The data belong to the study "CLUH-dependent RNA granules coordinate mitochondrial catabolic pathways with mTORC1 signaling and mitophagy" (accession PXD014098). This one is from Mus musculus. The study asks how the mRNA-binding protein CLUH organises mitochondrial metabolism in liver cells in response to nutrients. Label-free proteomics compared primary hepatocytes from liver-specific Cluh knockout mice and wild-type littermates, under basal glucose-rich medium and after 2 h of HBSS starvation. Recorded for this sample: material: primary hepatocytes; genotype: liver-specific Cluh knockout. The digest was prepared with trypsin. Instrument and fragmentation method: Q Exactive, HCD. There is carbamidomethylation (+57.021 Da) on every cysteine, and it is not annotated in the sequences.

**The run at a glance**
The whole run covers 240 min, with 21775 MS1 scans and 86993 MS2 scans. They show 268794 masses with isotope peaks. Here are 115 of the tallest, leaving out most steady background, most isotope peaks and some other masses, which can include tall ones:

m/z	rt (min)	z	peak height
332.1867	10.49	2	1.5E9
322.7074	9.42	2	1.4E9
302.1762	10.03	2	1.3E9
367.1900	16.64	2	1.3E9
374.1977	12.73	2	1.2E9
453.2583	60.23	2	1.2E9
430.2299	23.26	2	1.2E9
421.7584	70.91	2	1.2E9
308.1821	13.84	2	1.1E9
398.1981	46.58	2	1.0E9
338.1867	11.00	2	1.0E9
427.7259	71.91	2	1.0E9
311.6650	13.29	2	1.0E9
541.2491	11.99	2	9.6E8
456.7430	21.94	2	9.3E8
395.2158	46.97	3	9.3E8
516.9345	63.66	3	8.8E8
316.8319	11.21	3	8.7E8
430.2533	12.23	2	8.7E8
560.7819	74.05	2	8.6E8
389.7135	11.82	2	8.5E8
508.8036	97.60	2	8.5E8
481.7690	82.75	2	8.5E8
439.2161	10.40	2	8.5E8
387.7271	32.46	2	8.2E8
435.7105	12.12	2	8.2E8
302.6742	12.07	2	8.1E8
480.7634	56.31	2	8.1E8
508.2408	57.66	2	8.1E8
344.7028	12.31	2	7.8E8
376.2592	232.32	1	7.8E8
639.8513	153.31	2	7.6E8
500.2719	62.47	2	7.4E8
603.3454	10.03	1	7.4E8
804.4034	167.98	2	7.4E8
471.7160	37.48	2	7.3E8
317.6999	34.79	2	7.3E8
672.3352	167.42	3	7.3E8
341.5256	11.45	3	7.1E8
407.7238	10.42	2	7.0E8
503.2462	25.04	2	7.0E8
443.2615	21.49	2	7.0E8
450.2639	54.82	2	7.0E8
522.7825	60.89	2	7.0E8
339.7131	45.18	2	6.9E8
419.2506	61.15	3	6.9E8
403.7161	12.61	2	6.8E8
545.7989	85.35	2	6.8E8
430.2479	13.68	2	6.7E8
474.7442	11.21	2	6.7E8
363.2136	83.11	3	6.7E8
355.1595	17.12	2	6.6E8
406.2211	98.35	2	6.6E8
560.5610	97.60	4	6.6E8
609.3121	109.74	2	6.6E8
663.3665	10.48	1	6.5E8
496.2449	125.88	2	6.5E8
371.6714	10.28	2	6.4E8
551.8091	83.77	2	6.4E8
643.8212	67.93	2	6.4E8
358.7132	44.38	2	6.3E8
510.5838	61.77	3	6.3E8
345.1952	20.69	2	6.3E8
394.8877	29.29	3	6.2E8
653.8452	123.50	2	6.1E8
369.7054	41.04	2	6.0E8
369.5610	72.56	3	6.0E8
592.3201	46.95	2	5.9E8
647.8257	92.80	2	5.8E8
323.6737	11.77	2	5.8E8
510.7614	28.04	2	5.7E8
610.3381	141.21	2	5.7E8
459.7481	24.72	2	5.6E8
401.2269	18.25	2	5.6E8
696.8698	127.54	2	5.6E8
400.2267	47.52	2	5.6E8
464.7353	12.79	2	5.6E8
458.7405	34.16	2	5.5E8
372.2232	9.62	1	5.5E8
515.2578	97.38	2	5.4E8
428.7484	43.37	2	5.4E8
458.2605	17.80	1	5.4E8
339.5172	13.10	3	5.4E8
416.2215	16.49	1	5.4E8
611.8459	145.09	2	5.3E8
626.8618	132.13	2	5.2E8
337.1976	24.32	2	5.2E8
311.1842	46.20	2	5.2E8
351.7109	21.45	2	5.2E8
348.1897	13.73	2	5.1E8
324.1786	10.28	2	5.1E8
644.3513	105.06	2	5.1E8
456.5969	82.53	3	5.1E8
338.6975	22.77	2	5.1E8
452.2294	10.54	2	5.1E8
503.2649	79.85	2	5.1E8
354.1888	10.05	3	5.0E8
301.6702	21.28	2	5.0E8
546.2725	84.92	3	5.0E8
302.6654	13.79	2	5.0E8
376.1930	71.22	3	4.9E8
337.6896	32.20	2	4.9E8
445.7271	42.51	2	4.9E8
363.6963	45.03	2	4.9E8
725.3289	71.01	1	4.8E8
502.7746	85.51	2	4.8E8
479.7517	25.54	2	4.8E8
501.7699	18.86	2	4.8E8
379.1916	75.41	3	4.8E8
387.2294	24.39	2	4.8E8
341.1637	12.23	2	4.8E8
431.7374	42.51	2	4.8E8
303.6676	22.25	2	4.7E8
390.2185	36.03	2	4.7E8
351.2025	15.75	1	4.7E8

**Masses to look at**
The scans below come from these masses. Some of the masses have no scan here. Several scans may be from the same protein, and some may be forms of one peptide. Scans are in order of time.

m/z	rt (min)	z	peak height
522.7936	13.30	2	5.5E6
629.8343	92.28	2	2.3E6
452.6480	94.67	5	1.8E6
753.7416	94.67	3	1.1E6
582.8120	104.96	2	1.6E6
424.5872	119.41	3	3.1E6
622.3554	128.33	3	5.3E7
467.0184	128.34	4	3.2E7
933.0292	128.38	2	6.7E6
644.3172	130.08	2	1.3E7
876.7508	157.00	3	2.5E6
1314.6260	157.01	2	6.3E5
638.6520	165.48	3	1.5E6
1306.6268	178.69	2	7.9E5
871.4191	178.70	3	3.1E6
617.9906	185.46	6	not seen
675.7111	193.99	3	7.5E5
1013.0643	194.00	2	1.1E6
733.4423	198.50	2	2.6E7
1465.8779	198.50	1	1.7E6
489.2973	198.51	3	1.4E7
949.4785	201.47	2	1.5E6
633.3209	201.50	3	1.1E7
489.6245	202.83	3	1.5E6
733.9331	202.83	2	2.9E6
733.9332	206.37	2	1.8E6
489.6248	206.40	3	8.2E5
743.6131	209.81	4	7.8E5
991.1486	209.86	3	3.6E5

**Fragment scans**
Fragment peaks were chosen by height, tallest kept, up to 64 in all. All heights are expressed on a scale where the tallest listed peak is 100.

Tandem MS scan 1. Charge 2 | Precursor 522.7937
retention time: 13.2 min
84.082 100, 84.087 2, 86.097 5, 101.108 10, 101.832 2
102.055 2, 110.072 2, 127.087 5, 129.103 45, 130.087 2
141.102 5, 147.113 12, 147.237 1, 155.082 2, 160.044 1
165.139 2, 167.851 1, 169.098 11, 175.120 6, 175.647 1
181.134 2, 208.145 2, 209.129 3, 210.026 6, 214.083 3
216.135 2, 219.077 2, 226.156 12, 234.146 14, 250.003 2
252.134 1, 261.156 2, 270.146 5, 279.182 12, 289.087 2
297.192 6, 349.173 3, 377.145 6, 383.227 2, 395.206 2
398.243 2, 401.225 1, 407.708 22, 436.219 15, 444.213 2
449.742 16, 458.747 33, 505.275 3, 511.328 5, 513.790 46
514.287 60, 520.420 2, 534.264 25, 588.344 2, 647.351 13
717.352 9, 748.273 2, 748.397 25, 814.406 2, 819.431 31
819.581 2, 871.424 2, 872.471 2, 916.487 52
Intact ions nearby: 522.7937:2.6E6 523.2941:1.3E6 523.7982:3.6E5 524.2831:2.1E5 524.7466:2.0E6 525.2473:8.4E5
Marked peaks: 84.082 is imm. K-NH3, 86.097 is imm. L/I, 101.108 is a1+, 141.102 is int PA-CO, 169.098 is int PA, 175.120 is y1+, 208.145 is b2-H2O+, 209.129 is b2-NH3+, 226.156 is b2+, 252.134 is int PAT-H2O, 270.146 is int PAT, 279.182 is b3-H2O+, 297.192 is b3+, 383.227 is int PATL, 398.243 is b4+, 449.742 is y9-H2O++, 458.747 is y9++, 511.328 is b5+, 513.790 is precursor-H2O++, 514.287 is precursor-NH3++, 534.264 is y5+, 647.351 is y6+, 748.397 is y7+, 819.431 is y8+, 916.487 is y9+
Proposed peptide: KPATLGSNTR
Conf.: firm
From: UDP-glucuronosyltransferase 2A3 (Ugt2a3, Q8BWQ1)

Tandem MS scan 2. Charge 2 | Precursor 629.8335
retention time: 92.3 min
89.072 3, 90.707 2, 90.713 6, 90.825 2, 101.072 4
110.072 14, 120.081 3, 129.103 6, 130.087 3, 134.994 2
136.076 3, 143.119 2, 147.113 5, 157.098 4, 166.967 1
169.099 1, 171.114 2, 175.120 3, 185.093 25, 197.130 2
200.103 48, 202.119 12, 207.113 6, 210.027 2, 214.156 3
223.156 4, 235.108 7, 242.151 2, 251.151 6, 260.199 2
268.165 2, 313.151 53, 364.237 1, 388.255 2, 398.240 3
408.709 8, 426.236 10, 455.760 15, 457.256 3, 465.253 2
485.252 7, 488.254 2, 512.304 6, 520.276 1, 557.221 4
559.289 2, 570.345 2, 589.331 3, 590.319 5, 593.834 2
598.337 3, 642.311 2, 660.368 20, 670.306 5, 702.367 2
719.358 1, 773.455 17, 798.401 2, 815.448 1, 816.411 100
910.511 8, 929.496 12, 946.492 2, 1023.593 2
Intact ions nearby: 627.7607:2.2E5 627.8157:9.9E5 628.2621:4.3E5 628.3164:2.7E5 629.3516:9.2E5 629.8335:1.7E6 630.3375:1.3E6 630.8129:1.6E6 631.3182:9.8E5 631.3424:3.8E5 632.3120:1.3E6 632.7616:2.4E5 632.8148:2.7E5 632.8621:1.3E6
Marked peaks: -
Proposed peptide: unidentified

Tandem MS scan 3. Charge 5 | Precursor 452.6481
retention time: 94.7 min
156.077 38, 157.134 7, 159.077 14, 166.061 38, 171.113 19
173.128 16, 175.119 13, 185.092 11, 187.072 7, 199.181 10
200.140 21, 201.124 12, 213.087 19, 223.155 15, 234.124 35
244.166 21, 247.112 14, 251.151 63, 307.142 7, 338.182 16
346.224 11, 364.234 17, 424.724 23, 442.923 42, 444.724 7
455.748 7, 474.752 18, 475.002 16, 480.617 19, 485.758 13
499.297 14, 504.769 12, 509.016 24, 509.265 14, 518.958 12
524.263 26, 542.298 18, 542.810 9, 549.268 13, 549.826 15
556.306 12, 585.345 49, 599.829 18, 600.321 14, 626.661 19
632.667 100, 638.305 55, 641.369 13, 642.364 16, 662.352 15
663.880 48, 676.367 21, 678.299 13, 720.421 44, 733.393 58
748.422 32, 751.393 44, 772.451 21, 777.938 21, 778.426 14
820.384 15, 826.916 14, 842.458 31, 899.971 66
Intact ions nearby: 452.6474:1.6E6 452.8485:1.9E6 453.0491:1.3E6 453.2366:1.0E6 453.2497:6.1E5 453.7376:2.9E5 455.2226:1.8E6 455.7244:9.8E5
Marked peaks: 199.181 is a2+, 244.166 is y2+, 346.224 is b3-H2O+, 364.234 is b3+, 442.923 is y11+++, 480.617 is y12+++, 499.297 is y8++, 518.958 is y13+++, 600.321 is y15+++, 632.667 is y16+++, 663.880 is y11++, 720.421 is y12++, 777.938 is y13++, 820.384 is b7+, 842.458 is y14++, 899.971 is y15++
Proposed peptide: LIHPDEDISLEERRAQLPK
Conf.: good
From: BUB3-interacting and GLEBS motif-containing protein ZNF207 (Znf207, Q9JMD0)

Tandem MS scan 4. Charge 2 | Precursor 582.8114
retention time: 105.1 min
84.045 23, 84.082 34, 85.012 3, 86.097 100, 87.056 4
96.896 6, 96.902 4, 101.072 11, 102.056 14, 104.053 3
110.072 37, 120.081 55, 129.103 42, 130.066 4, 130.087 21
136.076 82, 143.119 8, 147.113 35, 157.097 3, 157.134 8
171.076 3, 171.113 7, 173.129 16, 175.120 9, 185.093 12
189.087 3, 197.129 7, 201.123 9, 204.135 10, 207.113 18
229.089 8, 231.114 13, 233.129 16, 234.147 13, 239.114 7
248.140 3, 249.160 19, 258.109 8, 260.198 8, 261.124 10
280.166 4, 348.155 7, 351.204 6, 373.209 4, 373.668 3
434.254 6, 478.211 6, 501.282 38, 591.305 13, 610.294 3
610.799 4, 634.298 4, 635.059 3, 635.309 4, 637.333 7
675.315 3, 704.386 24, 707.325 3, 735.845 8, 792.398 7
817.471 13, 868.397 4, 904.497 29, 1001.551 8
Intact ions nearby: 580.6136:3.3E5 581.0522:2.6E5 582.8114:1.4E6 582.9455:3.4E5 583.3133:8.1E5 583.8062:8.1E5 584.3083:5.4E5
Marked peaks: 84.082 is imm. K-NH3, 86.097 is imm. L/I, 129.103 is y1-H2O+, 130.087 is y1-NH3+, 136.076 is imm. Y, 147.113 is y1+, 157.097 is int PS-CO, 173.129 is int SI-CO, 185.093 is int PS, 201.123 is int SI, 233.129 is a2+, 234.147 is y2+, 261.124 is b2+, 348.155 is b3+, 478.211 is y4+, 501.282 is y9++, 591.305 is y5+, 704.386 is y6+, 817.471 is y7+, 904.497 is y8+, 1001.551 is y9+
Proposed peptide: YPSIIIDQ[Deamidated]SK
Conf.: firm
From: UDP-glucuronosyltransferase 2A3 (Ugt2a3, Q8BWQ1)

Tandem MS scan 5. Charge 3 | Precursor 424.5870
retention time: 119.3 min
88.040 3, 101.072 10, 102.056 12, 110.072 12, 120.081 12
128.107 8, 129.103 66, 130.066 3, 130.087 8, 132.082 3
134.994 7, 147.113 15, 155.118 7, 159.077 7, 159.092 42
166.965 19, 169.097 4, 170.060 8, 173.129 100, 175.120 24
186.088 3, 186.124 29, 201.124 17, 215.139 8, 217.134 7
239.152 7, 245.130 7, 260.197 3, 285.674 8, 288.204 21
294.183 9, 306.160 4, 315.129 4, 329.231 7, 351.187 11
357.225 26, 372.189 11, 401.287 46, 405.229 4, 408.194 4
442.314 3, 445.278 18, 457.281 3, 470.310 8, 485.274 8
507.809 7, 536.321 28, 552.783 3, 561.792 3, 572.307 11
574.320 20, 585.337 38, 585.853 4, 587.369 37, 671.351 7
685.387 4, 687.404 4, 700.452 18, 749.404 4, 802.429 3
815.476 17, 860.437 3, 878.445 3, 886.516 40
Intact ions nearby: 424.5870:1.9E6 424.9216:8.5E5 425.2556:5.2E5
Marked peaks: 88.040 is imm. D, 159.092 is imm. W, 173.129 is a2+, 175.120 is y1+, 186.124 is int GK, 201.124 is b2+, 285.674 is y4-NH3++, 288.204 is y2+, 294.183 is y4++, 372.189 is int GKAD, 401.287 is y3+, 457.281 is b5+, 507.809 is y8++, 536.321 is y9++, 572.307 is b6+, 585.853 is y10++, 587.369 is y4+, 685.387 is b7+, 700.452 is y5+, 815.476 is y6+, 886.516 is y7+
Proposed peptide: TVGKADIWLIR
Conf.: firm
From: UDP-glucuronosyltransferase 2A3 (Ugt2a3, Q8BWQ1)

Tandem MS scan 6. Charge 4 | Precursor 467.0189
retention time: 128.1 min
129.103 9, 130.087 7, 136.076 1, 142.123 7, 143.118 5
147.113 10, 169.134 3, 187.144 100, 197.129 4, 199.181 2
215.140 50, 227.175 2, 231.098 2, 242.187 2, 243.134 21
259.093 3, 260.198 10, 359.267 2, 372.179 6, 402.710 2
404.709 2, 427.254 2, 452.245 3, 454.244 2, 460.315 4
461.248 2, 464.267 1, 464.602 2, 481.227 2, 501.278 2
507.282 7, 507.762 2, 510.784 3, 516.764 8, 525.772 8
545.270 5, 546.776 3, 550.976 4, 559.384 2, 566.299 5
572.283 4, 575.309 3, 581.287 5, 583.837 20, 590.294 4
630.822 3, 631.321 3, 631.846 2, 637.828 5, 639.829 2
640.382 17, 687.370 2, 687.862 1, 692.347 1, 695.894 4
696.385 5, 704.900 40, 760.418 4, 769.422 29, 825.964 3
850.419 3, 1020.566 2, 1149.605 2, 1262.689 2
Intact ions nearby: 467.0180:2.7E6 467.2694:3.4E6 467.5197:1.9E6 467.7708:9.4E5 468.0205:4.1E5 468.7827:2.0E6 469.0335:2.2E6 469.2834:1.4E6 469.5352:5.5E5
Marked peaks: 129.103 is y1-H2O+, 130.087 is y1-NH3+, 147.113 is y1+, 187.144 is a2+, 197.129 is b2-H2O+, 199.181 is int IL-CO, 215.140 is b2+, 227.175 is int IL, 231.098 is int EE-CO, 242.187 is y2-H2O+, 243.134 is int LE, 259.093 is int EE, 260.198 is y2+, 359.267 is y3+, 372.179 is int LEE, 427.254 is y12+++, 460.315 is y4+, 550.976 is y15+++, 559.384 is y5+, 583.837 is y11++, 640.382 is y12++, 695.894 is y13-H2O++, 696.385 is y13-NH3++, 704.900 is y13++, 760.418 is y14-H2O++, 769.422 is y14++, 825.964 is y15++
Proposed peptide: TILEELGARGHEVTVLK
Conf.: firm
From: UDP-glucuronosyltransferase 2A3 (Ugt2a3, Q8BWQ1)

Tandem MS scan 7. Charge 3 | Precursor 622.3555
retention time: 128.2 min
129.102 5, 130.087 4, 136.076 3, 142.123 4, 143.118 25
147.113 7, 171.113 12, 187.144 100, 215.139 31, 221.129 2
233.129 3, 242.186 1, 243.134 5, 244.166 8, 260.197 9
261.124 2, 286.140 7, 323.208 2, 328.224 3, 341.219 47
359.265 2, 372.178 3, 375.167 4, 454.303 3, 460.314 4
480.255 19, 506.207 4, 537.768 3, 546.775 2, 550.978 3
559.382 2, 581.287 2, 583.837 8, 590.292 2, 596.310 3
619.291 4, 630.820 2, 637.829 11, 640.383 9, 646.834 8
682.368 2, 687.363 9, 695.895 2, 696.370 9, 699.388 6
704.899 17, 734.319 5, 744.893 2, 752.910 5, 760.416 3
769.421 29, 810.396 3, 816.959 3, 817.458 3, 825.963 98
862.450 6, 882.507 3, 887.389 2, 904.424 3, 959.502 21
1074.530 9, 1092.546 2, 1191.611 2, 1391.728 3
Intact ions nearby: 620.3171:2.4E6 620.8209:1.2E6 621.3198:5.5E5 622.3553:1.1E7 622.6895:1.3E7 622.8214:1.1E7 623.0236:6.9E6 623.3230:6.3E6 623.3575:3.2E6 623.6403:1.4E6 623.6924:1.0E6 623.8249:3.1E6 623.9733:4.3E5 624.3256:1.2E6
Same neutral mass as scan 6, in a different charge state and at about the same time. Shared peaks include that scan's y4+, y5+, y11++, y12++, y13++, y14++, y15++ and y15+++.
Marked peaks: 129.102 is y1-H2O+, 130.087 is y1-NH3+, 147.113 is y1+, 187.144 is a2+, 215.139 is b2+, 242.186 is y2-H2O+, 243.134 is int LE, 260.197 is y2+, 328.224 is b3+, 359.265 is y3+, 372.178 is int LEE, 460.314 is y4+, 550.978 is y15+++, 559.382 is y5+, 583.837 is y11++, 640.383 is y12++, 695.895 is y13-H2O++, 699.388 is b6+, 704.899 is y13++, 744.893 is b14-H2O++, 760.416 is y14-H2O++, 769.421 is y14++, 816.959 is y15-H2O++, 817.458 is y15-H2O++ 13C, 825.963 is y15++, 882.507 is y8+
Proposed peptide: TILEELGARGHEVTVLK
Conf.: firm
From: UDP-glucuronosyltransferase 2A3 (Ugt2a3, Q8BWQ1)
Looks chimeric with: GLDPYNMLPPK/2 at m/z 622.82, with 171.113 is b2+, 244.166 is y2+, 286.140 is b3+, 341.219 is y3+, 454.303 is y4+, 862.450 is y7+, 904.424 is b8+, 959.502 is y8+, 1074.530 is y9+

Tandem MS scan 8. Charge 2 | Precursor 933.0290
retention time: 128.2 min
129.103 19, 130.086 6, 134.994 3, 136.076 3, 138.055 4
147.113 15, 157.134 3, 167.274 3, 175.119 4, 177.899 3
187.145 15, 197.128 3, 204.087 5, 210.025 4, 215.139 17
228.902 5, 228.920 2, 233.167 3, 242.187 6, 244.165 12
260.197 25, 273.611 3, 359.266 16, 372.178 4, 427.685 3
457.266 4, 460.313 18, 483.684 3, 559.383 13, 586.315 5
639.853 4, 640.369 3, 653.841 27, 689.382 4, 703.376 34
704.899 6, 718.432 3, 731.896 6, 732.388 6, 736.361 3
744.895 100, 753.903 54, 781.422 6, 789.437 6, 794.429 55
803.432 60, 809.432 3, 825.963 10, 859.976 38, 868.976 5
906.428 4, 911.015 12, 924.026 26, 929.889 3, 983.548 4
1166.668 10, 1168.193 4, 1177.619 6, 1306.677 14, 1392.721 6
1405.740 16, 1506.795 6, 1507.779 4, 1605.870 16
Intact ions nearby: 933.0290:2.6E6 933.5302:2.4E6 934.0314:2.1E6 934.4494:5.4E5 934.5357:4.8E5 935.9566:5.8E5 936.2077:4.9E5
Same neutral mass as scan 7, at another charge and at about the same time. Shared peaks include that scan's b2+, y1+, y2+, y3+, y4+, y5+, y13++ and y15++.
Marked peaks: 129.103 is y1-H2O+, 130.086 is y1-NH3+, 147.113 is y1+, 187.145 is a2+, 197.128 is b2-H2O+, 215.139 is b2+, 242.187 is y2-H2O+, 260.197 is y2+, 359.266 is y3+, 372.178 is int LEE, 457.266 is b4+, 460.313 is y4+, 559.383 is y5+, 586.315 is b5+, 653.841 is b12++, 703.376 is b13++, 704.899 is y13++, 744.895 is b14-H2O++, 753.903 is b14++, 794.429 is b15-H2O++, 803.432 is b15++, 825.963 is y15++, 859.976 is b16++, 924.026 is precursor-H2O++, 983.548 is b9+, 1166.668 is y11+, 1306.677 is b12+, 1405.740 is b13+, 1506.795 is b14+, 1605.870 is b15+
Proposed peptide: TILEELGARGHEVTVLK
Conf.: firm
From: UDP-glucuronosyltransferase 2A3 (Ugt2a3, Q8BWQ1)

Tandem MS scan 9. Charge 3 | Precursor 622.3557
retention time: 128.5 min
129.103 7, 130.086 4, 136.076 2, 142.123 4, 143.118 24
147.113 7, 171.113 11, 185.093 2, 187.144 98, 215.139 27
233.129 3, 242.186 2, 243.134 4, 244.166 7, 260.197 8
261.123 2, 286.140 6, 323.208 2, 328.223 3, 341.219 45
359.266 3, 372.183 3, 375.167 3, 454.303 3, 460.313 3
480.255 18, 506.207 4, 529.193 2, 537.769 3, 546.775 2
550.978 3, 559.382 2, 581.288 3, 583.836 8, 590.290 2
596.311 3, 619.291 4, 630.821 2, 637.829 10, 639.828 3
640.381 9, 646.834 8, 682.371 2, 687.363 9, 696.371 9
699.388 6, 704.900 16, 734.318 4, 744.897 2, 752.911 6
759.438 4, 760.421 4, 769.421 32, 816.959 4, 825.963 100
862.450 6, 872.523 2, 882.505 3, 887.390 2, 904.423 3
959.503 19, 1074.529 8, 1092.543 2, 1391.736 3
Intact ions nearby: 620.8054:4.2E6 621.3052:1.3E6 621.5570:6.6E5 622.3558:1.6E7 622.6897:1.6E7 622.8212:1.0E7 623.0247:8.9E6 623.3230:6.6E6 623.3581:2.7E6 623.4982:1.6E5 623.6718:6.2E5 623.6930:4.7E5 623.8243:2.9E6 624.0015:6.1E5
The same precursor as scan 7 and at about the same time. Recurring here: that scan's y5+, y8+, y11++, y12++, y13++, y14++, y15++ and y15+++.
Marked peaks: 129.103 is y1-H2O+, 130.086 is y1-NH3+, 147.113 is y1+, 187.144 is a2+, 215.139 is b2+, 242.186 is y2-H2O+, 243.134 is int LE, 260.197 is y2+, 328.223 is b3+, 359.266 is y3+, 460.313 is y4+, 550.978 is y15+++, 559.382 is y5+, 583.836 is y11++, 640.381 is y12++, 699.388 is b6+, 704.900 is y13++, 744.897 is b14-H2O++, 760.421 is y14-H2O++, 769.421 is y14++, 816.959 is y15-H2O++, 825.963 is y15++, 882.505 is y8+
Proposed peptide: TILEELGARGHEVTVLK
Conf.: firm
From: UDP-glucuronosyltransferase 2A3 (Ugt2a3, Q8BWQ1)
Looks chimeric with: GLDPYNMLPPK/2 at m/z 622.82, with 171.113 is b2+, 244.166 is y2+, 286.140 is b3+, 341.219 is y3+, 454.303 is y4+, 862.450 is y7+, 904.423 is b8+, 959.503 is y8+, 1074.529 is y9+

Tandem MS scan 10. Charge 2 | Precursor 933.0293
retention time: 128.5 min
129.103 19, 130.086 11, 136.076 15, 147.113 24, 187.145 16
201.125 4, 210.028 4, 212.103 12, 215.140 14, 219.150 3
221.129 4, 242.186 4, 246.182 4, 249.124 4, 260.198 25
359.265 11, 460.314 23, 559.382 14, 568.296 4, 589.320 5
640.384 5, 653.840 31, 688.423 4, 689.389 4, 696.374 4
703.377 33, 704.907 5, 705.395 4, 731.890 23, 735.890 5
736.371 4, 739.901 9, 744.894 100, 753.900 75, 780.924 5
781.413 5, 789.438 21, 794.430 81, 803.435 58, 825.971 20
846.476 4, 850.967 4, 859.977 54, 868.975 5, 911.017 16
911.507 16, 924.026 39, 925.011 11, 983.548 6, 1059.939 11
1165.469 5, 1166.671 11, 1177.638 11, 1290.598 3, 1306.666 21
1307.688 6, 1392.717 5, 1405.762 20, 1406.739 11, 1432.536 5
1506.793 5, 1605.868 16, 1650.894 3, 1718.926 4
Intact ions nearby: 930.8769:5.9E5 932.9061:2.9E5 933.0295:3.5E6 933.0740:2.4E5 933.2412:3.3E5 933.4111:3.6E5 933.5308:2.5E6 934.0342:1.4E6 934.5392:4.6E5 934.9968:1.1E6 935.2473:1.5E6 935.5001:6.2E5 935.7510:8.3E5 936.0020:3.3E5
The same precursor as scan 8 and at about the same time. The peaks in common include that scan's y1+, y2+, y3+, y4+, y5+, y11+, y13++ and y15++.
Marked peaks: 129.103 is y1-H2O+, 130.086 is y1-NH3+, 147.113 is y1+, 187.145 is a2+, 201.125 is int VT, 215.140 is b2+, 242.186 is y2-H2O+, 260.198 is y2+, 359.265 is y3+, 460.314 is y4+, 559.382 is y5+, 568.296 is b5-H2O+, 589.320 is b11++, 640.384 is y12++, 653.840 is b12++, 688.423 is y6+, 696.374 is y13-NH3++, 703.377 is b13++, 704.907 is y13++, 744.894 is b14-H2O++, 753.900 is b14++, 794.430 is b15-H2O++, 803.435 is b15++, 825.971 is y15++, 850.967 is b16-H2O++, 859.977 is b16++, 924.026 is precursor-H2O++, 983.548 is b9+, 1166.671 is y11+, 1177.638 is b11+, 1306.666 is b12+, 1405.762 is b13+, 1506.793 is b14+, 1605.868 is b15+, 1650.894 is y15+, 1718.926 is b16+
Proposed peptide: TILEELGARGHEVTVLK
Conf.: firm
From: UDP-glucuronosyltransferase 2A3 (Ugt2a3, Q8BWQ1)

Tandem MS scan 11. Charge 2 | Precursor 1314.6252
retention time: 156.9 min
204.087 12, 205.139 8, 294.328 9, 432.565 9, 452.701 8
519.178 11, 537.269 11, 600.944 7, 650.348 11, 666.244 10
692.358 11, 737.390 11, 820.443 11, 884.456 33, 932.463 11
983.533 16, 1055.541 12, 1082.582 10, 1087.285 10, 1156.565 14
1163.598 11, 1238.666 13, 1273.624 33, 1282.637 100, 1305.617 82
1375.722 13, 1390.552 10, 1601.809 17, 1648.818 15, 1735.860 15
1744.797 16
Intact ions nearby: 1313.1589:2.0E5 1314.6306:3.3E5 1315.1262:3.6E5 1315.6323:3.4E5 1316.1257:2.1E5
Marked peaks: 519.178 is b4+, 537.269 is y5+, 650.348 is y6+, 666.244 is b5+, 737.390 is y7+, 884.456 is y8+, 932.463 is y18++, 983.533 is y9+, 1055.541 is y20++, 1082.582 is y10+, 1238.666 is y12+, 1305.617 is precursor-H2O++, 1375.722 is y13+, 1390.552 is b12+, 1648.818 is y16+, 1735.860 is y17+, 1744.797 is b16+
Proposed peptide: EMEEFVQSSGEHGVVVFSLGSM[Oxidation]VK
Conf.: firm
From: UDP-glucuronosyltransferase 2A3 (Ugt2a3, Q8BWQ1)

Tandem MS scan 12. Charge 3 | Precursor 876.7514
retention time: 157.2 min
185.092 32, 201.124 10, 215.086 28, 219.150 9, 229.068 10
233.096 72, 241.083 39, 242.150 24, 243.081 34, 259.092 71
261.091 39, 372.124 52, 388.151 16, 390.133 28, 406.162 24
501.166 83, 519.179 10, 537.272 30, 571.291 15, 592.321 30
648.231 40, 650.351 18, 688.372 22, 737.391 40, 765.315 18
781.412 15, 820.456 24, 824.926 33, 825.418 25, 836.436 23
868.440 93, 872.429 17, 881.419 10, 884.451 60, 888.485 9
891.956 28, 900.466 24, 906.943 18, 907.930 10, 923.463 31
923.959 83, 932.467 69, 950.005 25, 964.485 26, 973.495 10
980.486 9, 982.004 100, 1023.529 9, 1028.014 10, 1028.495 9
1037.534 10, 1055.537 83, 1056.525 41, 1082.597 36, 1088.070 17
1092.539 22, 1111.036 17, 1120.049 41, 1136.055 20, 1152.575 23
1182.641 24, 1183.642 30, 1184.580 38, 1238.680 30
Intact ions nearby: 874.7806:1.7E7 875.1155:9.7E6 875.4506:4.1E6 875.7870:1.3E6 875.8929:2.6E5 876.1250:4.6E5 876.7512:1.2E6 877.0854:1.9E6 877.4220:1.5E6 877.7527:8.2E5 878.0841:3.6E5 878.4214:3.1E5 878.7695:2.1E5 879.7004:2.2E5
Same neutral mass as scan 11, at another charge and at about the same time. The peaks in common include that scan's y5+, y6+, y7+, y8+, y10+, y12+, y18++ and y20++.
Marked peaks: 201.124 is int SL, 233.096 is a2+, 241.083 is int EE-H2O, 243.081 is b2-H2O+, 259.092 is int EE, 261.091 is b2+, 372.124 is b3-H2O+, 388.151 is int EEF-H2O, 390.133 is b3+, 406.162 is int EEF, 501.166 is b4-H2O+, 519.179 is b4+, 537.272 is y5+, 648.231 is b5-H2O+, 650.351 is y6+, 688.372 is y13++, 737.391 is y7+, 765.315 is b6+, 781.412 is y15++, 820.456 is y8-CH4SO+, 824.926 is y16++, 836.436 is y17-CH4SO++, 868.440 is y17++, 884.451 is y8+, 900.466 is y18-CH4SO++, 923.463 is y18-H2O++, 923.959 is y18-NH3++, 932.467 is y18++, 950.005 is y19-CH4SO++, 973.495 is y19-NH3++, 982.004 is y19++, 1055.537 is y20++, 1082.597 is y10+, 1111.036 is y21-H2O++, 1120.049 is y21++, 1152.575 is y22-CH4SO++, 1184.580 is y22++, 1238.680 is y12+
Proposed peptide: EMEEFVQSSGEHGVVVFSLGSM[Oxidation]VK
Conf.: firm
From: UDP-glucuronosyltransferase 2A3 (Ugt2a3, Q8BWQ1)

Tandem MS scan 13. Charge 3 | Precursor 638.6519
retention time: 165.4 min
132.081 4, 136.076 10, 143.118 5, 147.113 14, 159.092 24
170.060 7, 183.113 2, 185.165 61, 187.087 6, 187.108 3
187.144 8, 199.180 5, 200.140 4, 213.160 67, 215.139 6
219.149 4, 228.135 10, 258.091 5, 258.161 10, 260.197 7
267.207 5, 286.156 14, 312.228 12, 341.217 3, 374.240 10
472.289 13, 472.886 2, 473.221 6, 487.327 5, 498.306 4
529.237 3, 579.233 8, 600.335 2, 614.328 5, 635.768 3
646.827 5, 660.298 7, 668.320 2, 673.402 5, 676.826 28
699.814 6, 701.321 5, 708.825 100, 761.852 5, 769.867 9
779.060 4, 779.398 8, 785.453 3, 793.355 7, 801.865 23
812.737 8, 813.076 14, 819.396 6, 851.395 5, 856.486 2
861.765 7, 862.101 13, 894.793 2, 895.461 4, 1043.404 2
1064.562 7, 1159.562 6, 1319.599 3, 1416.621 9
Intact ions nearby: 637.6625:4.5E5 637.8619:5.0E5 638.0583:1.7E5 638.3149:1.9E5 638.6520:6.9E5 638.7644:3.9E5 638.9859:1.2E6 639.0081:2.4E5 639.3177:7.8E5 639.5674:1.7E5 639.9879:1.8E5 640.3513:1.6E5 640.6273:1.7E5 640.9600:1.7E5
Marked peaks: 147.113 is y1+, 159.092 is imm. W, 185.165 is a2+, 200.140 is int LN-CO, 213.160 is b2+, 228.135 is int LN, 258.091 is int PC, 258.161 is int VW-CO, 260.197 is y2+, 286.156 is int VW, 312.228 is b3+, 341.217 is int LNL, 374.240 is y3+, 487.327 is y4+, 498.306 is b4+, 660.298 is y10++, 673.402 is y5+, 676.826 is y11-CH4SO++, 699.814 is y11-H2O++, 708.825 is y11++, 761.852 is b12-H2O++, 769.867 is y12-CH4SO++, 793.355 is y12-NH3++, 801.865 is y12++, 819.396 is y13-CH4SO++, 851.395 is y13++, 1159.562 is y9+, 1319.599 is y10+
Proposed peptide: VLVWPCDM[Oxidation]SHWLNLK
Conf.: firm
From: UDP-glucuronosyltransferase 2A3 (Ugt2a3, Q8BWQ1)

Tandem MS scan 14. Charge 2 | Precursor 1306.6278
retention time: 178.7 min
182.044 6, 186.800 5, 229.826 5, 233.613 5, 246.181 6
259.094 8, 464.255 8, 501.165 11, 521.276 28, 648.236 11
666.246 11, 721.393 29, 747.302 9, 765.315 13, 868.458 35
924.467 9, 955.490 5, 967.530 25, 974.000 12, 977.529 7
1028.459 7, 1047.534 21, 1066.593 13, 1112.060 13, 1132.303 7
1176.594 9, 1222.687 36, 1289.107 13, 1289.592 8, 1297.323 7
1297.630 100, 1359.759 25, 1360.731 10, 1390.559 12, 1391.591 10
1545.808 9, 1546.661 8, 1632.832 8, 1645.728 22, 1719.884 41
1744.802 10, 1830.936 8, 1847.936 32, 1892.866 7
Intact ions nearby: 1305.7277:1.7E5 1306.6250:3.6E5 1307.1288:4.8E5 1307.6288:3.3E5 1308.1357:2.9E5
Against scan 12, this peptide measures about 15.99 Da lighter. The peaks in common include that scan's b6+. Moved by the same mass: scan 12's y5+ to 521.276, y7+ to 721.393, y8+ to 868.458, y10+ to 1066.593, y12+ to 1222.687.
Marked peaks: 246.181 is y2+, 259.094 is int EE, 464.255 is y4+, 501.165 is b4-H2O+, 521.276 is y5+, 648.236 is b5-H2O+, 666.246 is b5+, 721.393 is y7+, 747.302 is b6-H2O+, 765.315 is b6+, 868.458 is y8+, 924.467 is y18++, 967.530 is y9+, 974.000 is y19++, 1047.534 is y20++, 1066.593 is y10+, 1112.060 is y21++, 1176.594 is y22++, 1222.687 is y12+, 1297.630 is precursor-H2O++, 1359.759 is y13+, 1390.559 is b12+, 1545.808 is y15+, 1546.661 is b14+, 1632.832 is y16+, 1645.728 is b15+, 1719.884 is y17+, 1744.802 is b16+, 1830.936 is y18-NH3+, 1847.936 is y18+
Proposed peptide: EMEEFVQSSGEHGVVVFSLGSMVK
Conf.: firm
From: UDP-glucuronosyltransferase 2A3 (Ugt2a3, Q8BWQ1)

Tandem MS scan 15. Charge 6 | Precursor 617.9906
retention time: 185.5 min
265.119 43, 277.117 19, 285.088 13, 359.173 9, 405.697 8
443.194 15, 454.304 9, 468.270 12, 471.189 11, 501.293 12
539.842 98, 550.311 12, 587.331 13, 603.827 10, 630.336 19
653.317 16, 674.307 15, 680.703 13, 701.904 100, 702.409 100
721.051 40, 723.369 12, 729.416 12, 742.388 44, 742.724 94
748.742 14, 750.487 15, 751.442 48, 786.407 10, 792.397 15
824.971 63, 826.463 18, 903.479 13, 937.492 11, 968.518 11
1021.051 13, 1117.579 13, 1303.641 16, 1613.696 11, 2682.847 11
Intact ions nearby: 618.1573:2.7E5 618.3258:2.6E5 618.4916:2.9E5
Marked peaks: 265.119 is b2+, 359.173 is int PNF, 454.304 is y4+, 468.270 is y13+++, 501.293 is y14+++, 550.311 is y15+++, 701.904 is y13++, 702.409 is y13++ 13C, 750.487 is y7+, 751.442 is y14++, 824.971 is y15++
Proposed peptide: TYWDVEFPRPYLPNFEFVGGLHCKPAKPLPK
Conf.: tentative
From: UDP-glucuronosyltransferase 2A3 (Ugt2a3, Q8BWQ1), if the peptide is right

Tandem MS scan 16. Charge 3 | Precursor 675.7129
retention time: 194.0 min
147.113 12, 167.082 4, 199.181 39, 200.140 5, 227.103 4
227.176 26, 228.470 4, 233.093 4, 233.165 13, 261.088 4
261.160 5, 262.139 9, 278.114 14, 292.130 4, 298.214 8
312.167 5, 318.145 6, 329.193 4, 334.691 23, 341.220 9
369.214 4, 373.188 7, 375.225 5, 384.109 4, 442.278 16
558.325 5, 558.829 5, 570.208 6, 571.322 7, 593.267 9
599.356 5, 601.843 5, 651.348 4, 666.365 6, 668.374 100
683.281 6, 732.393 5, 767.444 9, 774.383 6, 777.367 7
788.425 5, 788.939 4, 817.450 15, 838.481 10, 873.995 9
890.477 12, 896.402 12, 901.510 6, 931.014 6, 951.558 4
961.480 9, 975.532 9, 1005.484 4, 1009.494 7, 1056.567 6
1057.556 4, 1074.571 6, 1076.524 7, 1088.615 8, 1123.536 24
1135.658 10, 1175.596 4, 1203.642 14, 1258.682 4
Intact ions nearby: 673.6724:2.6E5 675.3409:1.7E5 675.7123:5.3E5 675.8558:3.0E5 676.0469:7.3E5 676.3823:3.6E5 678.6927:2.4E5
Marked peaks: 199.181 is a2+, 227.103 is int PE, 227.176 is b2+, 292.130 is int YQ, 298.214 is b3+, 312.167 is y3-NH3+, 329.193 is y3+, 334.691 is y6++, 369.214 is int PSLA, 373.188 is int APGF, 442.278 is y4+, 571.322 is y5+, 599.356 is b6+, 651.348 is y6-NH3+, 668.374 is y6+, 767.444 is y7+, 838.481 is y8+, 890.477 is b8+, 951.558 is y9+, 1074.571 is b10+, 1135.658 is y11+, 1258.682 is b12+
Proposed peptide: LLAPGFYQPSLAVPELPRG
Conf.: firm
From: Mitochondrial coenzyme A diphosphatase NUDT8 (Nudt8, Q9CR24)
Looks chimeric with: FLSQPFQVAEVFTGHMGK/3 at m/z 675.01, with 147.113 is y1+, 261.160 is b2+, 777.367 is y7+, 1005.484 is y9+, 1076.524 is y10+, 1175.596 is y11+

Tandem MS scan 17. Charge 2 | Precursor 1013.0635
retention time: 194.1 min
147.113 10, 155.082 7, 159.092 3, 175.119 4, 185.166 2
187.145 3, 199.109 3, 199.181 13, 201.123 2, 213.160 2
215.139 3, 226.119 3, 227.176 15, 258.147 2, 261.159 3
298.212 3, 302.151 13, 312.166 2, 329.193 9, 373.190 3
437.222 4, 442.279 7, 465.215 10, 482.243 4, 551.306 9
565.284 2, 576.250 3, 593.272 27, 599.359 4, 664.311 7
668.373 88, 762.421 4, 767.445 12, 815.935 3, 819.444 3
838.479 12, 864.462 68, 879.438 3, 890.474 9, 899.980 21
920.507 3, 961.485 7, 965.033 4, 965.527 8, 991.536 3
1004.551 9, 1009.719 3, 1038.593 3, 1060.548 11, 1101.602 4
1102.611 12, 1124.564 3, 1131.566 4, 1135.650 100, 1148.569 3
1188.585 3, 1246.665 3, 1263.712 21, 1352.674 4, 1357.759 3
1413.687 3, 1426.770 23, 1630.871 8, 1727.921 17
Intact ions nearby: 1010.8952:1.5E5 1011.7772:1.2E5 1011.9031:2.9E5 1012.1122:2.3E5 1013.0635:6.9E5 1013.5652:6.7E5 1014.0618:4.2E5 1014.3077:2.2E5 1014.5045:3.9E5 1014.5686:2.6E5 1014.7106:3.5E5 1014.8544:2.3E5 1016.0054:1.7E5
Same neutral mass as scan 16, in a different charge state and at about the same time. Recurring here: that scan's b6+, b8+, y3+, y4+, y6+, y7+, y8+ and y11+.
Marked peaks: 155.082 is int PG, 199.181 is a2+, 201.123 is int SL, 226.119 is int QP, 227.176 is b2+, 298.212 is b3+, 302.151 is int PGF, 312.166 is y3-NH3+, 329.193 is y3+, 373.190 is int APGF, 442.279 is y4+, 465.215 is int PGFY, 593.272 is int PGFYQ, 599.359 is b6+, 668.373 is y6+, 762.421 is b7+, 767.445 is y7+, 815.935 is y15++, 838.479 is y8+, 864.462 is y16++, 890.474 is b8+, 899.980 is y17++, 1004.551 is precursor-NH3++, 1038.593 is y10+, 1135.650 is y11+, 1263.712 is y12+, 1357.759 is b13+, 1426.770 is y13+, 1630.871 is y15+, 1727.921 is y16+
Proposed peptide: LLAPGFYQPSLAVPELPRG
Conf.: firm
From: Mitochondrial coenzyme A diphosphatase NUDT8 (Nudt8, Q9CR24)

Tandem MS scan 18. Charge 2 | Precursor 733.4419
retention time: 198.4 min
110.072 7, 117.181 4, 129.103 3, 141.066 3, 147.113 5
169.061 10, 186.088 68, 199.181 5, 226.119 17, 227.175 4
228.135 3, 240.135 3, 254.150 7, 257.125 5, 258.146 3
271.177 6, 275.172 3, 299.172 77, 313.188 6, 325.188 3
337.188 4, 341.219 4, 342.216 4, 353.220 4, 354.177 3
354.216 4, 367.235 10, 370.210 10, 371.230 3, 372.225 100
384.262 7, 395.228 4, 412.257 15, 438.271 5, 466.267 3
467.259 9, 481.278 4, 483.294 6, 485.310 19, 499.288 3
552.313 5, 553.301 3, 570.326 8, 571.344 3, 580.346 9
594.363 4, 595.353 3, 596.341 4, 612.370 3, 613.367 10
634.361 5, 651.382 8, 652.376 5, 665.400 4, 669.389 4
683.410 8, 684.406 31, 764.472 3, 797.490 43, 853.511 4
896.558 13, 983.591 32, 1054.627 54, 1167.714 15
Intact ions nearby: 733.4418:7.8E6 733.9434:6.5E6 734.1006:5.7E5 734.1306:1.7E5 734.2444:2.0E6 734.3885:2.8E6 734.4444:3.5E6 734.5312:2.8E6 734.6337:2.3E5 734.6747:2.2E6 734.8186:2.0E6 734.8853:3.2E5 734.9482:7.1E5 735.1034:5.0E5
Marked peaks: 129.103 is y1-H2O+, 147.113 is y1+, 169.061 is b2-NH3+, 186.088 is b2+, 199.181 is int LI-CO, 226.119 is int PQ, 227.175 is int LI, 228.135 is int NL, 258.146 is y2-NH3+, 271.177 is a3+, 275.172 is y2+, 299.172 is b3+, 313.188 is int LAQ, 341.219 is int NLI, 354.216 is y3-H2O+, 371.230 is int IASV, 372.225 is y3+, 384.262 is a4+, 395.228 is b4-NH3+, 412.257 is b4+, 466.267 is b5-NH3+, 467.259 is int QIPQ, 483.294 is b5+, 485.310 is y4+, 552.313 is b6-H2O+, 553.301 is b6-NH3+, 570.326 is b6+, 596.341 is y5-NH3+, 613.367 is y5+, 651.382 is b7-H2O+, 669.389 is b7+, 684.406 is y6+, 764.472 is b8-H2O+, 797.490 is y7+, 853.511 is b9+, 896.558 is y8+, 983.591 is y9+, 1054.627 is y10+, 1167.714 is y11+
Proposed peptide: ANLIASVLAQIPQK
Conf.: firm
From: UDP-glucuronosyltransferase 2A3 (Ugt2a3, Q8BWQ1)

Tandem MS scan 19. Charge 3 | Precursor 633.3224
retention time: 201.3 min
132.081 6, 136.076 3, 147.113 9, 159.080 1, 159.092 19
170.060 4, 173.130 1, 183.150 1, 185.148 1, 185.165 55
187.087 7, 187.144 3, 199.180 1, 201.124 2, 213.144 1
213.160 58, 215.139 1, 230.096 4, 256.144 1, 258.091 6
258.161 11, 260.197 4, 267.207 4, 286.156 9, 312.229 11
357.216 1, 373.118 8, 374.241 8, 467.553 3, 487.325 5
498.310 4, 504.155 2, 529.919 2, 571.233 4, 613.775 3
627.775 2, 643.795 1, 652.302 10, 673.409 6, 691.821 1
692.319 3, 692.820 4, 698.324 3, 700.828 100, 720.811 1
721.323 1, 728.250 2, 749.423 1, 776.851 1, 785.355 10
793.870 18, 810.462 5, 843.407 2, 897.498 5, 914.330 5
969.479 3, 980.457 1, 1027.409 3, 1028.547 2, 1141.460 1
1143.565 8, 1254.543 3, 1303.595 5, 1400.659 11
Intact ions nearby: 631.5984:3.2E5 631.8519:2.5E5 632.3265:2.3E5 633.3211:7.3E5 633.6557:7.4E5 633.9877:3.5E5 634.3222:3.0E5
Against scan 13, the neutral mass is about 15.99 Da lighter. Recurring here: that scan's b2+, b3+, b4+, y1+, y2+, y3+, y4+ and y5+. Shifted by that mass, divided by the ion's charge: that scan's y9+ to 1143.565, y10+ to 1303.595, y10++ to 652.302, y11++ to 700.828, y12++ to 793.870.
Marked peaks: 147.113 is y1+, 159.092 is imm. W, 185.165 is a2+, 213.160 is b2+, 230.096 is int PC-CO, 258.091 is int PC, 258.161 is int VW-CO, 260.197 is y2+, 286.156 is int VW, 312.229 is b3+, 357.216 is y3-NH3+, 373.118 is int PCD, 374.241 is y3+, 487.325 is y4+, 498.310 is b4+, 643.795 is y10-NH3++, 652.302 is y10++, 673.409 is y5+, 691.821 is y11-H2O++, 692.319 is y11-NH3++, 692.820 is y11-NH3++ 13C, 700.828 is y11++, 728.250 is int PCDMSH, 785.355 is y12-NH3++, 793.870 is y12++, 810.462 is y6+, 843.407 is y13++, 897.498 is y7+, 1028.547 is y8+, 1143.565 is y9+, 1303.595 is y10+, 1400.659 is y11+
Proposed peptide: VLVWPCDMSHWLNLK
Conf.: firm
From: UDP-glucuronosyltransferase 2A3 (Ugt2a3, Q8BWQ1)

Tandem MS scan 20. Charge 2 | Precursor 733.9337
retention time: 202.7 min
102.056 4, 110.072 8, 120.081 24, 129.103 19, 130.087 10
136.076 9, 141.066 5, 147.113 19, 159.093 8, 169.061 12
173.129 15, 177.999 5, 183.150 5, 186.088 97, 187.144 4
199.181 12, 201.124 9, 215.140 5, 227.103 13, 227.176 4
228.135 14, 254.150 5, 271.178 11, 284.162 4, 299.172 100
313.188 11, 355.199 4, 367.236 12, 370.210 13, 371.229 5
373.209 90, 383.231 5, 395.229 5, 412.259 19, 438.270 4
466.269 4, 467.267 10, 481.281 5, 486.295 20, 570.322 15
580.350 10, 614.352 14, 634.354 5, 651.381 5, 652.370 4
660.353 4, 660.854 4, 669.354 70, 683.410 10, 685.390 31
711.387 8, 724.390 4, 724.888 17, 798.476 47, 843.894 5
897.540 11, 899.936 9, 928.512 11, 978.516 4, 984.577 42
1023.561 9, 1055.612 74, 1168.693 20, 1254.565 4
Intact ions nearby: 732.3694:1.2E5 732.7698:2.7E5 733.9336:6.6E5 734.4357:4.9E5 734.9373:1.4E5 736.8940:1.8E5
Relative to scan 18, this peptide measures about 0.98 Da heavier. Shared peaks include scan 18's b2+, b3+, b4+, b6+ and y1+. Shifted by that mass: that scan's y3+ to 373.209, y4+ to 486.295, y5+ to 614.352, y6+ to 685.390, y7+ to 798.476.
Marked peaks: 129.103 is y1-H2O+, 130.087 is y1-NH3+, 147.113 is y1+, 169.061 is b2-NH3+, 186.088 is b2+, 199.181 is int LI-CO, 227.103 is int PQ[Deamidated], 227.176 is int LI, 228.135 is int NL, 271.178 is a3+, 299.172 is b3+, 313.188 is int LAQ, 355.199 is y3-H2O+, 371.229 is int IASV, 373.209 is y3+, 395.229 is b4-NH3+, 412.259 is b4+, 466.269 is b5-NH3+, 486.295 is y4+, 570.322 is b6+, 614.352 is y5+, 651.381 is b7-H2O+, 652.370 is b7-NH3+, 685.390 is y6+, 798.476 is y7+, 897.540 is y8+, 984.577 is y9+, 1055.612 is y10+, 1168.693 is y11+
Proposed peptide: ANLIASVLAQIPQ[Deamidated]K
Conf.: firm
From: UDP-glucuronosyltransferase 2A3 (Ugt2a3, Q8BWQ1)

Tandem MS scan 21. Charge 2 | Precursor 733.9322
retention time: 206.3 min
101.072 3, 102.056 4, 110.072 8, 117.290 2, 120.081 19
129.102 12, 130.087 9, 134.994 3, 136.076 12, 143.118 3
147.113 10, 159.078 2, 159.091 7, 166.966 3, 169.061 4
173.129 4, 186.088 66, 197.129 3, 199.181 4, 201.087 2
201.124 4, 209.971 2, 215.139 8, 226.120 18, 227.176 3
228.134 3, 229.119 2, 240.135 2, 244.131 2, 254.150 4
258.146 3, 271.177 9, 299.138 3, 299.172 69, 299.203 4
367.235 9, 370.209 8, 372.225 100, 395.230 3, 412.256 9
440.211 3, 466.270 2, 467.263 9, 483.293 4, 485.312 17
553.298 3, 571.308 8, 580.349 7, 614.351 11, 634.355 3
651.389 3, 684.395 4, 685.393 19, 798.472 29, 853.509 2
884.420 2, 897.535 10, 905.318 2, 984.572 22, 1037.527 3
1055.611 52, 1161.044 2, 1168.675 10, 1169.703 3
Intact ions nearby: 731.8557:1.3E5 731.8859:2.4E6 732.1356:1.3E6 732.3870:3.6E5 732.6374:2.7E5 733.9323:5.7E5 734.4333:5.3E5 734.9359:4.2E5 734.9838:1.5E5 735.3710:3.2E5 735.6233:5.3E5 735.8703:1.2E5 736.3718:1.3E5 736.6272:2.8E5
Same precursor as scan 20, but 4 min later. A modification may sit on another residue here, which would move the fragments between the two sites. The peaks in common include scan 20's b4+, y1+, y5+, y6+, y7+, y8+, y9+ and y10+.
Marked peaks: 101.072 is imm. Q, 129.102 is y1-H2O+, 130.087 is y1-NH3+, 147.113 is y1+, 159.078 is int AS, 169.061 is b2-NH3+, 186.088 is b2+, 199.181 is int LI-CO, 201.087 is int AQ[Deamidated], 226.120 is int PQ, 227.176 is int LI, 228.134 is int NL, 258.146 is y2-NH3+, 271.177 is a3+, 299.172 is b3+, 372.225 is y3+, 395.230 is b4-NH3+, 412.256 is b4+, 466.270 is b5-NH3+, 483.293 is b5+, 485.312 is y4+, 553.298 is b6-NH3+, 614.351 is y5+, 651.389 is b7-H2O+, 685.393 is y6+, 798.472 is y7+, 853.509 is b9+, 897.535 is y8+, 984.572 is y9+, 1055.611 is y10+
Proposed peptide: ANLIASVLAQ[Deamidated]IPQK
Conf.: firm
From: UDP-glucuronosyltransferase 2A3 (Ugt2a3, Q8BWQ1)

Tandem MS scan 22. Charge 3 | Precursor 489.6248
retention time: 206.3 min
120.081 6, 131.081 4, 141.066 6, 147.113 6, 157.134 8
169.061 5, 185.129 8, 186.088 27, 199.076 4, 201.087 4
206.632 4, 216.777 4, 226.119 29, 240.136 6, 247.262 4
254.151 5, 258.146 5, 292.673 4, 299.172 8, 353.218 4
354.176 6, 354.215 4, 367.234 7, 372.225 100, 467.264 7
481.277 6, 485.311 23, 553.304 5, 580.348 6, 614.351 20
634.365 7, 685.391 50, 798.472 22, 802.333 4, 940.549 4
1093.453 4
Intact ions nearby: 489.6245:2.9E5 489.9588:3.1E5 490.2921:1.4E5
The same neutral mass as scan 20, at another charge, but 4 min later. A modification may sit on another residue here, which would move the fragments between the two sites. The peaks in common include scan 20's b2+, b3+, y1+, y5+, y6+ and y7+.
Marked peaks: 147.113 is y1+, 157.134 is int IA-CO, 169.061 is b2-NH3+, 185.129 is int IA, 186.088 is b2+, 201.087 is int AQ[Deamidated], 226.119 is int PQ, 258.146 is y2-NH3+, 299.172 is b3+, 354.215 is y3-H2O+, 372.225 is y3+, 485.311 is y4+, 553.304 is b6-NH3+, 614.351 is y5+, 685.391 is y6+, 798.472 is y7+
Proposed peptide: ANLIASVLAQ[Deamidated]IPQK
Conf.: firm
From: UDP-glucuronosyltransferase 2A3 (Ugt2a3, Q8BWQ1)

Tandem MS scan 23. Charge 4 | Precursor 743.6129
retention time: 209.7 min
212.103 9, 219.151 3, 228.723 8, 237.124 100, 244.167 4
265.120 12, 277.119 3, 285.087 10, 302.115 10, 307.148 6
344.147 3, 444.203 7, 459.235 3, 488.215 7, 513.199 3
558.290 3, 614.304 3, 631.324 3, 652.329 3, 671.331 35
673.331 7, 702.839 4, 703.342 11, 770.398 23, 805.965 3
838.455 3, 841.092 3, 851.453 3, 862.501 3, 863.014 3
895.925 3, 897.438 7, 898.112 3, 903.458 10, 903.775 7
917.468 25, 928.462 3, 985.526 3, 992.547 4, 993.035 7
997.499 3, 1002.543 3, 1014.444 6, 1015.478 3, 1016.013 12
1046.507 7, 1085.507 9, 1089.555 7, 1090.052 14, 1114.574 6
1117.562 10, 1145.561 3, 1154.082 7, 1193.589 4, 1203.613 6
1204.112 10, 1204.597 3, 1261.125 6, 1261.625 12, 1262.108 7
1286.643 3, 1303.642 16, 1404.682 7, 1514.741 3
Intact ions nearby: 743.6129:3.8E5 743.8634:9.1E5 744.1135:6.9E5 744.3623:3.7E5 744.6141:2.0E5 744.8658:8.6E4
Marked peaks: 212.103 is int PN, 237.124 is a2+, 265.120 is b2+, 277.119 is int EF, 302.115 is int WD, 307.148 is y2+, 344.147 is int DVE, 444.203 is y3+, 459.235 is y8++, 488.215 is int PNFE, 614.304 is y5+, 671.331 is y6+, 702.839 is y12++, 770.398 is y7+, 841.092 is y21+++, 917.468 is y8+, 1016.013 is y17++, 1046.507 is y9+, 1089.555 is y18++, 1090.052 is y18++ 13C, 1145.561 is y19-NH3++, 1154.082 is y19++, 1193.589 is y10+, 1203.613 is y20++, 1204.112 is y20++ 13C, 1261.125 is y21++, 1261.625 is y21++ 13C, 1404.682 is y12+
Proposed peptide: TYWDVEFPRPYLPNFEFVGGLHCK
Conf.: firm
From: UDP-glucuronosyltransferase 2A3 (Ugt2a3, Q8BWQ1)

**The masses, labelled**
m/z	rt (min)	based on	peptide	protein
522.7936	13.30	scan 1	KPATLGSNTR	Ugt2a3
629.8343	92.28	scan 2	unknown	-
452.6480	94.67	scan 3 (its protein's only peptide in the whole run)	LIHPDEDISLEERRAQLPK	Znf207 (rests on one peptide)
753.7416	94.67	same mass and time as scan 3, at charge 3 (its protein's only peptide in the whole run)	LIHPDEDISLEERRAQLPK	Znf207 (rests on one peptide)
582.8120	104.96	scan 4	YPSIIIDQ[Deamidated]SK	Ugt2a3
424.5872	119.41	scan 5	TVGKADIWLIR	Ugt2a3
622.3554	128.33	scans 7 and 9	TILEELGARGHEVTVLK	Ugt2a3
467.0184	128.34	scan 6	TILEELGARGHEVTVLK	Ugt2a3
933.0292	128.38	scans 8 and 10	TILEELGARGHEVTVLK	Ugt2a3
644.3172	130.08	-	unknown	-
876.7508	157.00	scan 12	EMEEFVQSSGEHGVVVFSLGSM[Oxidation]VK	Ugt2a3
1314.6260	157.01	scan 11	EMEEFVQSSGEHGVVVFSLGSM[Oxidation]VK	Ugt2a3
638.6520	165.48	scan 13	VLVWPCDM[Oxidation]SHWLNLK	Ugt2a3
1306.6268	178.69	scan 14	EMEEFVQSSGEHGVVVFSLGSMVK	Ugt2a3
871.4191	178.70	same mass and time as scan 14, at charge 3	EMEEFVQSSGEHGVVVFSLGSMVK	Ugt2a3
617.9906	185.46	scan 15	TYWDVEFPRPYLPNFEFVGGLHCKPAKPLPK (uncertain)	Ugt2a3, if the peptide is right
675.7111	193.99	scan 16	LLAPGFYQPSLAVPELPRG	Nudt8
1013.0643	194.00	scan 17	LLAPGFYQPSLAVPELPRG	Nudt8
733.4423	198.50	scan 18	ANLIASVLAQIPQK	Ugt2a3
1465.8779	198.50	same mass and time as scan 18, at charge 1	ANLIASVLAQIPQK	Ugt2a3
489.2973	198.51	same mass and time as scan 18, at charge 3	ANLIASVLAQIPQK	Ugt2a3
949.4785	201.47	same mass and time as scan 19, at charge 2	VLVWPCDMSHWLNLK	Ugt2a3
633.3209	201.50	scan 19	VLVWPCDMSHWLNLK	Ugt2a3
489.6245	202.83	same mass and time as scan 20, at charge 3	ANLIASVLAQIPQ[Deamidated]K	Ugt2a3
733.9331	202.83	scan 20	ANLIASVLAQIPQ[Deamidated]K	Ugt2a3
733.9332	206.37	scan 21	ANLIASVLAQ[Deamidated]IPQK	Ugt2a3
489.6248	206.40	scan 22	ANLIASVLAQ[Deamidated]IPQK	Ugt2a3
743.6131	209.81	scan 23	TYWDVEFPRPYLPNFEFVGGLHCK	Ugt2a3
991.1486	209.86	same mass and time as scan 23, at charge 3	TYWDVEFPRPYLPNFEFVGGLHCK	Ugt2a3

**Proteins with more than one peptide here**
- Scans 1, 4, 5, 6, 7, 8, 9, 10, 11, 12, 13, 14, 18, 19, 20, 21, 22 and 23: 8 peptides of UDP-glucuronosyltransferase 2A3 (Ugt2a3, Q8BWQ1). These scans cover residues 26-67, 249-283, 291-314, 321-334 and 343-352 of its 534 residues. Scan 15 may belong here too.